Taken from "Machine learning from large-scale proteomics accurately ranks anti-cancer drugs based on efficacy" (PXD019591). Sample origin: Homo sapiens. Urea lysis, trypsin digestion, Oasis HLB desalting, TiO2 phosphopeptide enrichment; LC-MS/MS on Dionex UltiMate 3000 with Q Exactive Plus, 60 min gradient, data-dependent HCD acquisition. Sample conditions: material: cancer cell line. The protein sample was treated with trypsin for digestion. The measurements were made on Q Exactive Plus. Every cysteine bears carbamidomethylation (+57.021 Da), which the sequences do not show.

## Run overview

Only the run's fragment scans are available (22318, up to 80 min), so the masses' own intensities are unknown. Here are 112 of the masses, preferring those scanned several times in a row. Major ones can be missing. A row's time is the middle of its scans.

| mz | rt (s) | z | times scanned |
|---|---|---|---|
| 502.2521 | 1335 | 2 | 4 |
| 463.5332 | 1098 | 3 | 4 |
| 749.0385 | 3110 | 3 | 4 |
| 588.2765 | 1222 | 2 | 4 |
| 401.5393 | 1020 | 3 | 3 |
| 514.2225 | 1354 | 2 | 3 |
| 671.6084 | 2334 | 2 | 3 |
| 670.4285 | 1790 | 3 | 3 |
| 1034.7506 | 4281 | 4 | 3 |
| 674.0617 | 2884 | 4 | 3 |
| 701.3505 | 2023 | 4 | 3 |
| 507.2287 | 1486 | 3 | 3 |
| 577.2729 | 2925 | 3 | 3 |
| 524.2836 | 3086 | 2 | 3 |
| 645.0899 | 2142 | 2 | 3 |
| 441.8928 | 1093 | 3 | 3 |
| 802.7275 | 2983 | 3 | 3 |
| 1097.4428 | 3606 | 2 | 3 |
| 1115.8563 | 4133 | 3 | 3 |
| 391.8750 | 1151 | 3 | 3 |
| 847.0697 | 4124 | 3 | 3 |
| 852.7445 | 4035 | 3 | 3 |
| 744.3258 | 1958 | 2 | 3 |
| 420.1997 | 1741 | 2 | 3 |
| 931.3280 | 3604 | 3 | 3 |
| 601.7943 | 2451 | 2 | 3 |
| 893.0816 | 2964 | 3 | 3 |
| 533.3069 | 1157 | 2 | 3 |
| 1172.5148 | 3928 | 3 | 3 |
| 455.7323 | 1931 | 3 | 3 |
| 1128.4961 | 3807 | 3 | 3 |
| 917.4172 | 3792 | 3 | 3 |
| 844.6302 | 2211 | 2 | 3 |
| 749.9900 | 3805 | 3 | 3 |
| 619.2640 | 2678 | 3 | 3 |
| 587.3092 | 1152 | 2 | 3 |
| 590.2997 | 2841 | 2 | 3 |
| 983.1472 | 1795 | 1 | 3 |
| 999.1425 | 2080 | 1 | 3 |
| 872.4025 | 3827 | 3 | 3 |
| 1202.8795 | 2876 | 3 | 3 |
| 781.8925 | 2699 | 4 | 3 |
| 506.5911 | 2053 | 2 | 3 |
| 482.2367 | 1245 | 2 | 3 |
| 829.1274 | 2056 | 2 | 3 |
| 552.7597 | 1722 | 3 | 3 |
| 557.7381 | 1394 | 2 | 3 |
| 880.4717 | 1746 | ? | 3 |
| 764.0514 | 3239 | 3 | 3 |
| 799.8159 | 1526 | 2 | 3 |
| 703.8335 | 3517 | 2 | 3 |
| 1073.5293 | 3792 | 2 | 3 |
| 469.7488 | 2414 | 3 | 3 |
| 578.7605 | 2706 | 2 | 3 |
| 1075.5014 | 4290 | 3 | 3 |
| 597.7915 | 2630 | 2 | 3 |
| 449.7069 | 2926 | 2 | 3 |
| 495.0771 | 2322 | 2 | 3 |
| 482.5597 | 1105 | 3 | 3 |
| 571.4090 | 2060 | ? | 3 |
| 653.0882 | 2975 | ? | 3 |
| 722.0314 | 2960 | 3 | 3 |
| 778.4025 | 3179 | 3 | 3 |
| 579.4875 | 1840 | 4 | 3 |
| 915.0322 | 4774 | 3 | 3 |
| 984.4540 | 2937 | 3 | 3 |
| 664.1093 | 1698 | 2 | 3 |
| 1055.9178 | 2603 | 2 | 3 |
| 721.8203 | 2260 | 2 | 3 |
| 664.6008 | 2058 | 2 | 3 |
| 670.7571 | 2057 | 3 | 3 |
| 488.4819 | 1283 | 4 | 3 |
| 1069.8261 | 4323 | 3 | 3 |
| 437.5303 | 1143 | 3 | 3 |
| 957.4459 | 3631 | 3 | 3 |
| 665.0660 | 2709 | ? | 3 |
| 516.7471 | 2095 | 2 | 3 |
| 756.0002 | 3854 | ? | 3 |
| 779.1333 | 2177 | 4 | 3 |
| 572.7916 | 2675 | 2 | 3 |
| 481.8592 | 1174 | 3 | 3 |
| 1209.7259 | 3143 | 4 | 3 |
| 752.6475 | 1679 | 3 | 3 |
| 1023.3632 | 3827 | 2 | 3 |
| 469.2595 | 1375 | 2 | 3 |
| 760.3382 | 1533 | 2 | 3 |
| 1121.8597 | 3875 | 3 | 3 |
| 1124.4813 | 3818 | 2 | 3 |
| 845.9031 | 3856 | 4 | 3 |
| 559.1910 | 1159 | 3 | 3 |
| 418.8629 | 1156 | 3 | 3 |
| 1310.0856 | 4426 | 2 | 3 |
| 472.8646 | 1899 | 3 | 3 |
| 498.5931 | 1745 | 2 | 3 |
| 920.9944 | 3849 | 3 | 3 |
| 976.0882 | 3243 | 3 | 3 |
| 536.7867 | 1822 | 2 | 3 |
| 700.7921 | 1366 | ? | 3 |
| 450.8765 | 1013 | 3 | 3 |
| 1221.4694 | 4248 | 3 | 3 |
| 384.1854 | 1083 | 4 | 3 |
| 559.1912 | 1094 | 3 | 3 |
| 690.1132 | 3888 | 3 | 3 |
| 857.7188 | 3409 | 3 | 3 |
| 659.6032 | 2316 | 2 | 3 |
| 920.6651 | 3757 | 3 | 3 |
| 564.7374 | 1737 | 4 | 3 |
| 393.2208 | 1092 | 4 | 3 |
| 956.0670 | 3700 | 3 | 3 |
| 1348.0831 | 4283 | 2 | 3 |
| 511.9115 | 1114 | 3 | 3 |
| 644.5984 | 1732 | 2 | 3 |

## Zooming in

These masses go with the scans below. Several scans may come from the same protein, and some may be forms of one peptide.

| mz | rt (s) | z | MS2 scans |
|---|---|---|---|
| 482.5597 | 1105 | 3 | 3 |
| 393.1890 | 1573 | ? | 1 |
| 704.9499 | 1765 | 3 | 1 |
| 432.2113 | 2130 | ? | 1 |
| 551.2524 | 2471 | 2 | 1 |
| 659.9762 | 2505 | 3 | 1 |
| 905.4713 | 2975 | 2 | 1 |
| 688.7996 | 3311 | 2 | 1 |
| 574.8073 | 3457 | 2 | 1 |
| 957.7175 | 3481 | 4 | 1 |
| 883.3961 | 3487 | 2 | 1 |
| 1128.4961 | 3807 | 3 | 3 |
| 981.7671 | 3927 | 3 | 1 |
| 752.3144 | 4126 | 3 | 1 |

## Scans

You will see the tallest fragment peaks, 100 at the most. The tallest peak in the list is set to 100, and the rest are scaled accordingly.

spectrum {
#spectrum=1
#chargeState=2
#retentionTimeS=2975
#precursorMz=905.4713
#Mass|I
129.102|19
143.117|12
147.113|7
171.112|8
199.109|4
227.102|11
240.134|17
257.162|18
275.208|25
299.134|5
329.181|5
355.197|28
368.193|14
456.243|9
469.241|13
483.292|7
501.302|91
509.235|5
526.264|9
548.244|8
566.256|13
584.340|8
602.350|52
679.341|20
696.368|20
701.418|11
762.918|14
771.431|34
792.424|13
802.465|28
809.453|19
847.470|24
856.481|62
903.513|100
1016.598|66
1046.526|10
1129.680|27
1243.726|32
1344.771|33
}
Shortlist:
#1 GIS[Phospho]QTNLITTVTPEKK | secure, 98%
Protein: Band 4.1-like protein 3 (EPB41L3, Q9Y2J2)
Interpreted peaks: y_8 (903.513) | y_4 (501.302) | y_9 (1016.598) | prec-H3PO4²⁺ (856.481) | y_5 (602.350) | y_14-H3PO4²⁺ (771.431) | y_12 (1344.771) | y_11 (1243.726) | y_7 (802.465) | int. PEK (355.197) | y_10 (1129.680) | y_2 (275.208) | b_7-H3PO4 (696.368) | y_1-H2O (129.102) | b_8-H3PO4 (809.453) | b_3-H3PO4 (240.134) | b_4-H3PO4 (368.193) | b_5-H3PO4 (469.241) | a_2 (143.117) | int. PE (227.102) | y_6 (701.418) | int. TPEK (456.243) | b_2 (171.112) | y_5-H2O (584.340) | y_4-H2O (483.292) | y_1 (147.113) | int. TNL (329.181) | int. TP (199.109)

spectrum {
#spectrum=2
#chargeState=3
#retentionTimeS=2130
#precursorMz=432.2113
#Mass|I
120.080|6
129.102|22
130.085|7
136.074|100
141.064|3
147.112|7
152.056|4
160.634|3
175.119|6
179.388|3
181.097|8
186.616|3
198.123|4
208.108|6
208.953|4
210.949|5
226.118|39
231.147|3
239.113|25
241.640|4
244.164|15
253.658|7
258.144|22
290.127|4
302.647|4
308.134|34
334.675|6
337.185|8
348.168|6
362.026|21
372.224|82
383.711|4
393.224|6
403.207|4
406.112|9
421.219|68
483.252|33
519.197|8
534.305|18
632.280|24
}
Shortlist:
#1 THS[Phospho]LLYQPQK | probable, 95%
Protein: Adhesion G protein-coupled receptor L2 (ADGRL2, O95490)
Interpreted peaks: imm(Y) (136.074) | y_3 (372.224) | b_4-H3PO4 (421.219) | int. QP (226.118) | b_3-H3PO4 (308.134) | y_4-NH3 (483.252) | b_2 (239.113) | b_5 (632.280) | y_2-NH3 (258.144) | y_1-H2O (129.102) | b_5-H3PO4 (534.305) | b_3 (406.112) | b_4 (519.197) | y_1 (147.112) | y_1-NH3 (130.085) | int. QP-CO (198.123) | y_3²⁺ (186.616)

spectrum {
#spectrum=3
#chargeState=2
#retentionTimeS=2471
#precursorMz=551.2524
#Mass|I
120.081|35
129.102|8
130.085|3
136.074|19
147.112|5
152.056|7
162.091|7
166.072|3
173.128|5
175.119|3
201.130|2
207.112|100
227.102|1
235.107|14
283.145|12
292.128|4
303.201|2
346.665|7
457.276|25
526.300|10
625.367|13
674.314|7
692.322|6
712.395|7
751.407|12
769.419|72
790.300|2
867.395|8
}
Shortlist:
#1 SFGSVS[Phospho]PGGVK | secure, 99%
Protein: Band 4.1-like protein 3 (EPB41L3, Q9Y2J2)
Interpreted peaks: a_2 (207.112) | y_9-H3PO4 (769.419) | imm(F) (120.081) | y_5 (457.276) | b_2 (235.107) | y_7-H3PO4 (625.367) | y_6-H3PO4 (526.300) | y_9 (867.395) | y_1-H2O (129.102) | y_8-H3PO4 (712.395) | y_1 (147.112) | b_3 (292.128) | y_1-NH3 (130.085) | y_3 (303.201)

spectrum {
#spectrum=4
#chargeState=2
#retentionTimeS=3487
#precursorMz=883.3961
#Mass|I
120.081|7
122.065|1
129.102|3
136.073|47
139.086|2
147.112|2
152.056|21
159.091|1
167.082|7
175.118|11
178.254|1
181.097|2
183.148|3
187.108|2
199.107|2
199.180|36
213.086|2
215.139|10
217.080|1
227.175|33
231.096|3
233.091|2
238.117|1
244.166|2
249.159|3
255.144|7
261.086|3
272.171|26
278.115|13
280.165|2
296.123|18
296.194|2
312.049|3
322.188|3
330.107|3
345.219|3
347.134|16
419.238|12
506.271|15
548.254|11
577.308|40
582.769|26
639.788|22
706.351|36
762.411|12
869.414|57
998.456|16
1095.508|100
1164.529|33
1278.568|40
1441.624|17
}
Shortlist:
#1 LLYNS[Phospho]PEYEASFPR | secure, 99%
Protein: Treslin (TICRR, Q7Z2Z1)
Interpreted peaks: y_9 (1095.508) | y_7 (869.414) | imm(Y) (136.073) | y_11-H3PO4 (1278.568) | y_5 (577.308) | a_2 (199.180) | y_6 (706.351) | b_2 (227.175) | y_10-H3PO4 (1164.529) | y_10-H3PO4²⁺ (582.769) | y_2 (272.171) | y_11-H3PO4²⁺ (639.788) | y_12-H3PO4 (1441.624) | y_8 (998.456) | y_4 (506.271) | int. YN (278.115) | y_3 (419.238) | y_9²⁺ (548.254) | y_1 (175.118) | imm(F) (120.081) | y_2-NH3 (255.144)

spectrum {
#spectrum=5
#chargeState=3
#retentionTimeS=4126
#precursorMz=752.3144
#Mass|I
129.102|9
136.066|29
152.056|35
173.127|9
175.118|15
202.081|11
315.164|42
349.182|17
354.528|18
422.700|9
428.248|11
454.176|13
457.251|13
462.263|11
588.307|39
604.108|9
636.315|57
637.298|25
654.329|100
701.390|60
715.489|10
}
Shortlist:
#1 NSLLAGGDDDTMS[Phospho]VIS[Phospho]GISSR | uncertain, 55%
#2 NSLLAGGDDDT[Phospho]MSVIS[Phospho]GISSR | outside chance, 30%
Protein: Cohesin subunit SA-2 (STAG2, Q8N3U4)
Interpreted peaks for the leading candidate: y_7-H3PO4 (701.390) | b_3 (315.164) | y_6-H3PO4 (588.307) | y_3 (349.182) | y_1 (175.118) | b_2 (202.081) | b_4 (428.248) | y_4 (462.263)

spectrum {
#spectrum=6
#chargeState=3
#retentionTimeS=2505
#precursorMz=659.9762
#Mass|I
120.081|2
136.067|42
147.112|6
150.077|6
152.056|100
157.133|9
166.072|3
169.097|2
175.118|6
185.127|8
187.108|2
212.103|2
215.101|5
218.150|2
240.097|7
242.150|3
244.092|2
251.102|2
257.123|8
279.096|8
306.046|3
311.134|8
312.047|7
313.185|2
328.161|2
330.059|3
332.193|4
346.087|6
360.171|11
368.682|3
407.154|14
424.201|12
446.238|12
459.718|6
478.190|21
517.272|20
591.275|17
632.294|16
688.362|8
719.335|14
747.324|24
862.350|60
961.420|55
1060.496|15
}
Shortlist:
#1 YDQALQQAVVDDDANNAK | secure, 99%
Protein: CD81 antigen (CD81, P60033)
Interpreted peaks: y_8 (862.350) | y_9 (961.420) | y_7 (747.324) | b_4 (478.190) | y_5 (517.272) | b_5 (591.275) | y_6 (632.294) | y_10 (1060.496) | b_6 (719.335) | b_3 (407.154) | y_4 (446.238) | int. AL-CO (157.133) | b_2 (279.096) | int. QQ (257.123) | int. AL (185.127) | int. DDD (346.087) | y_1 (147.112) | int. VD (215.101) | y_3 (332.193) | int. LQ (242.150) | y_2 (218.150) | int. QQA (328.161) | a_2 (251.102) | int. QAL (313.185) | int. DQ (244.092) | int. VD-CO (187.108)

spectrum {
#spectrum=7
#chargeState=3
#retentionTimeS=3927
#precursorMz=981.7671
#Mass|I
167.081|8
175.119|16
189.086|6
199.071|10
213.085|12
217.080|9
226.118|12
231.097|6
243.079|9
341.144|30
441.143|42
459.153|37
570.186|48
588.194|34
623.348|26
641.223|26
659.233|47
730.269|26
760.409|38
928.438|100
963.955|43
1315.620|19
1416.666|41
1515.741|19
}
Shortlist:
#1 [Gln->pyro-Glu]-QMDTEAAASEAPQDVTY[Phospho]AQLHSFTLR | secure, 99%
Protein: Leukocyte immunoglobulin-like receptor subfamily B member 4 (LILRB4, Q8NHJ6)
Interpreted peaks: y_15²⁺ (928.438) | b_5-H2O (570.186) | b_6 (659.233) | y_16²⁺ (963.955) | b_4-H2O (441.143) | y_11 (1416.666) | y_6 (760.409) | b_4 (459.153) | b_5 (588.194) | int. PQD (341.144) | y_5 (623.348) | b_7 (730.269) | b_6-H2O (641.223) | y_10 (1315.620) | y_12 (1515.741) | y_1 (175.119) | int. TE-H2O (213.085) | int. PQ (226.118) | int. DT-H2O (199.071) | b_2 (243.079) | int. DT (217.080) | int. DT-CO (189.086) | int. TE (231.097)

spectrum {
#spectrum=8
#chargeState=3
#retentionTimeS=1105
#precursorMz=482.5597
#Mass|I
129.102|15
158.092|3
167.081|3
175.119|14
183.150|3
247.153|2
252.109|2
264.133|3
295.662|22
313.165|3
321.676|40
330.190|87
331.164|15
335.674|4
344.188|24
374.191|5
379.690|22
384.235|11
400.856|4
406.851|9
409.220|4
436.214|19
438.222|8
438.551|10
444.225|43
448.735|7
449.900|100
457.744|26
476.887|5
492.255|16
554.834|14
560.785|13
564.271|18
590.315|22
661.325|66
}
Shortlist:
#1 RLNHS[Phospho]PPQSSSR | secure, 99%
Protein: RNA-binding protein 26 (RBM26, Q5T8P6)
Interpreted peaks: prec-H3PO4³⁺ (449.900) | y_6 (661.325) | b_6-H3PO4²⁺ (344.188) | y_7²⁺ (379.690) | b_5-H3PO4 (590.315) | b_5-H3PO4²⁺ (295.662) | y_4 (436.214) | y_5 (564.271) | y_6²⁺ (331.164) | y_1 (175.119) | b_3 (384.235) | prec-NH3³⁺ (476.887) | y_1-NH3 (158.092) | int. NH (252.109)

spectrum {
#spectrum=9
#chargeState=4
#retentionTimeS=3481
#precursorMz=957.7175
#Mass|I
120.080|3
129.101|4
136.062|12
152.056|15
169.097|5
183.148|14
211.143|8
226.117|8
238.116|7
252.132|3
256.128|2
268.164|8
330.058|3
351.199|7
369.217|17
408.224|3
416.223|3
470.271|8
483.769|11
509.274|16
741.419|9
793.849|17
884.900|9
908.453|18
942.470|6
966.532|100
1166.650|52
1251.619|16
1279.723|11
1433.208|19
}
Shortlist:
#1 GTPLGTPATS[Phospho]PPPAPLCHSDDYVHISLPQATVTPPR | outside chance, 20%
#2 GT[Phospho]PLGTPATSPPPAPLCHSDDYVHISLPQATVTPPR | outside chance, 15%
#3 GTPLGT[Phospho]PATSPPPAPLCHSDDYVHISLPQATVTPPR | outside chance, 15%
#4 something else | uncertain, 50%
Protein: Hamartin (TSC1, Q92574), if the peptide is right
Interpreted peaks for the leading candidate: y_9 (966.532) | y_11 (1166.650) | y_26²⁺ (1433.208) | b_4 (369.217) | b_6-H2O (509.274) | int. PL-CO (183.148) | y_9²⁺ (483.769) | y_12 (1279.723) | y_7 (741.419) | y_4 (470.271) | int. PQ (226.117) | int. PLG (268.164) | int. PL (211.143) | b_4-H2O (351.199) | b_3-H2O (238.116) | int. PA (169.097) | b_5-H2O (408.224) | b_3 (256.128)

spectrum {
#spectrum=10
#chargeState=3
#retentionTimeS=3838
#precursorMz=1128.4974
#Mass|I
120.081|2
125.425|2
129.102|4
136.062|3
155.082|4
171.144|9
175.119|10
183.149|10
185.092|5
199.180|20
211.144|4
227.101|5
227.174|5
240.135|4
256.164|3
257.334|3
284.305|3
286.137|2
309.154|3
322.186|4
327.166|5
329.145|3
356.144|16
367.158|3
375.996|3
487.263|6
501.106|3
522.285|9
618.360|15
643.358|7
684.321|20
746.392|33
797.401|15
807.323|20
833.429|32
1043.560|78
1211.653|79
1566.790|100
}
Shortlist:
#1 LLGS[Phospho]SEDLSSDSES[Phospho]HLPEEPAPLSPQQAFR | outside chance, 15%
#2 LLGS[Phospho]SEDLSS[Phospho]DSESHLPEEPAPLSPQQAFR | outside chance, 10%
#3 LLGS[Phospho]SEDLSSDS[Phospho]ESHLPEEPAPLSPQQAFR | outside chance, 10%
#4 LLGSS[Phospho]EDLSSDSES[Phospho]HLPEEPAPLSPQQAFR | outside chance, 10%
#5 something else | uncertain, 55%
Protein: TBC1 domain family member 1 (TBC1D1, Q86TI0), if the peptide is right
Interpreted peaks for the leading candidate: y_14 (1566.790) | y_11 (1211.653) | y_9 (1043.560) | y_6 (746.392) | y_7 (833.429) | a_2 (199.180) | b_7-H3PO4 (684.321) | int. PEE (356.144) | b_8-H3PO4 (797.401) | int. LP-CO (183.149) | y_1 (175.119) | y_9²⁺ (522.285) | b_2 (227.174) | int. PE (227.101) | int. SP (185.092) | int. LP (211.144) | y_2 (322.186) | imm(F) (120.081)

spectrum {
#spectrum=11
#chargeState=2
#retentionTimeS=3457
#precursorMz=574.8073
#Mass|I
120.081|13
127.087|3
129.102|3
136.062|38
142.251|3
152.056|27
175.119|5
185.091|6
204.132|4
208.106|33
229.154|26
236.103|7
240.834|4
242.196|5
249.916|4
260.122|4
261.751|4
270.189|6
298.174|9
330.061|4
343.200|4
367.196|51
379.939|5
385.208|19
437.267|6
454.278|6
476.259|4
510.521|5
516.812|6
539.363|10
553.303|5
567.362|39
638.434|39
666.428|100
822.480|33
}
Shortlist:
#1 RIPSIVSS[Phospho]PL | secure, 98%
Protein: Nuclear pore complex protein Nup153 (NUP153, P49790)
Interpreted peaks: b_6 (666.428) | b_5 (567.362) | a_6 (638.434) | b_8-H3PO4 (822.480) | y_2 (229.154) | y_4-H3PO4 (385.208) | a_5 (539.363) | y_3-H3PO4 (298.174) | int. PS (185.091) | b_4 (454.278) | b_2 (270.189) | a_2 (242.196)

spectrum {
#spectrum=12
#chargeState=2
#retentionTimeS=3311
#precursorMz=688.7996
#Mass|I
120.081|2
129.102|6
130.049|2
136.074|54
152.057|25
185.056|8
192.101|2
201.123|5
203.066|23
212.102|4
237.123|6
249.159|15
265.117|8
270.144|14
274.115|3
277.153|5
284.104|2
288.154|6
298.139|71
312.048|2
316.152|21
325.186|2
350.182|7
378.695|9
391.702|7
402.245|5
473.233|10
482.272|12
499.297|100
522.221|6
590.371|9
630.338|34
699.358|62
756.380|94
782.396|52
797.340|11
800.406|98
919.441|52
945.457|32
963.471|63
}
Shortlist:
#1 DSLYTS[Phospho]MPNLR | secure, 99%
Protein: Adhesion G protein-coupled receptor L2 (ADGRL2, O95490)
Interpreted peaks: y_4 (499.297) | y_7-H3PO4 (800.406) | b_3-H2O (298.139) | y_8-H3PO4 (963.471) | y_6-H3PO4 (699.358) | imm(Y) (136.074) | y_5 (630.338) | b_2 (203.066) | b_3 (316.152) | int. LY-CO (249.159) | y_4-NH3 (482.272) | y_6 (797.340) | int. YT (265.117) | b_2-H2O (185.056) | y_6-H3PO4²⁺ (350.182) | y_8-H2O²⁺ (522.221) | int. YT-CO (237.123) | a_3 (288.154) | int. SL (201.123) | int. LY (277.153) | y_3 (402.245) | int. PN (212.102) | int. PNL (325.186)

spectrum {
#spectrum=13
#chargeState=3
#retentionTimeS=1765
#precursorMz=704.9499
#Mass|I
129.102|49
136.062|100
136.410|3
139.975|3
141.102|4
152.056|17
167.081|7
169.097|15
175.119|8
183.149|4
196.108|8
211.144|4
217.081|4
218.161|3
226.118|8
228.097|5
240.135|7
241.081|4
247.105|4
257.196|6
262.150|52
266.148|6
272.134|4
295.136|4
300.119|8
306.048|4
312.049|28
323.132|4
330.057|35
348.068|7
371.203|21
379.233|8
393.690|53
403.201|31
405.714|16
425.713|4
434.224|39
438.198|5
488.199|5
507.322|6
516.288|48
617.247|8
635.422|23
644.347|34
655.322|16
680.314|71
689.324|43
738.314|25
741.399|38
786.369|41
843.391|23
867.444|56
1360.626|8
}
Shortlist:
#1 DDKEEEEDGTGS[Phospho]PQLNNR | secure, 99%
Protein: Beta-arrestin-1 (ARRB1, P49407)
Interpreted peaks: y_8-H3PO4 (867.444) | y_4 (516.288) | y_8-H3PO4²⁺ (434.224) | y_6 (741.399) | y_5 (644.347) | y_3 (403.201) | y_6²⁺ (371.203) | y_7-H3PO4²⁺ (405.714) | b_5-H2O²⁺ (300.119) | y_1 (175.119) | b_4 (488.199) | y_2-NH3 (272.134)

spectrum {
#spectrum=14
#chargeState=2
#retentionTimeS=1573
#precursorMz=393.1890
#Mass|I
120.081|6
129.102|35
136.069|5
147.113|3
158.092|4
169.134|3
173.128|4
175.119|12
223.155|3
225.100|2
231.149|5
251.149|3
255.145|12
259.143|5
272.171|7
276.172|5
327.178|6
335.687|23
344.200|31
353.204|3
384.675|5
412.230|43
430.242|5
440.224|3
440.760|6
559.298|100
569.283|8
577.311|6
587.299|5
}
Shortlist:
#1 SHMPGTR | favoured, 65%
#2 something else | outside chance, 35%
Protein: Isoform 2 of Fasciculation and elongation protein zeta-2 (FEZ2, Q9UHY8-2), if the peptide is right
Interpreted peaks: y_4-H2O (412.230) | y_1 (175.119) | y_2-NH3 (259.143) | prec-NH3²⁺ (384.675) | y_4 (430.242) | y_2 (276.172) | y_1-NH3 (158.092) | b_2 (225.100)

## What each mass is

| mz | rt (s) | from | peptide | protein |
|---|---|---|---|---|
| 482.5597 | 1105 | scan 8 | RLNHS[Phospho]PPQSSSR | RBM26 |
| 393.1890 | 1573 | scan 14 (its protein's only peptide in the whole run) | SHMPGTR (uncertain) | FEZ2, if the peptide is right (rests on one peptide) |
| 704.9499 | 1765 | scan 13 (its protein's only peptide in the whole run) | DDKEEEEDGTGS[Phospho]PQLNNR | ARRB1 (rests on one peptide) |
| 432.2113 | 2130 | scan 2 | THS[Phospho]LLYQPQK | ADGRL2 |
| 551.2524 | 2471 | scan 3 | SFGSVS[Phospho]PGGVK | EPB41L3 |
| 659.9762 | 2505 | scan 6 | YDQALQQAVVDDDANNAK | CD81 |
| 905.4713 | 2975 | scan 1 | GIS[Phospho]QTNLITTVTPEKK | EPB41L3 |
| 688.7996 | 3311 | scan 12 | DSLYTS[Phospho]MPNLR | ADGRL2 |
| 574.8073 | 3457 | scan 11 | RIPSIVSS[Phospho]PL | NUP153 |
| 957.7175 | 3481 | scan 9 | GTPLGTPATS[Phospho]PPPAPLCHSDDYVHISLPQATVTPPR (only a guess) | TSC1, if the peptide is right |
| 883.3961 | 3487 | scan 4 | LLYNS[Phospho]PEYEASFPR | TICRR |
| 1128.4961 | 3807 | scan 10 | LLGS[Phospho]SEDLSSDSES[Phospho]HLPEEPAPLSPQQAFR (only a guess) | TBC1D1, if the peptide is right |
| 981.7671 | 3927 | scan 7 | [Gln->pyro-Glu]-QMDTEAAASEAPQDVTY[Phospho]AQLHSFTLR | LILRB4 |
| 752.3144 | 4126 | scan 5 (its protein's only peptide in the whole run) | NSLLAGGDDDTMS[Phospho]VIS[Phospho]GISSR (site uncertain) | STAG2 (rests on one peptide) |

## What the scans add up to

- Scans 1 and 3: 2 peptides of Band 4.1-like protein 3 (EPB41L3, Q9Y2J2). These scans cover residues 458-473 and 957-967 of its 1087 residues.
- Scans 2 and 12: 2 peptides of Adhesion G protein-coupled receptor L2 (ADGRL2, O95490). These scans cover residues 1332-1341 and 1369-1379 of its 1459 residues.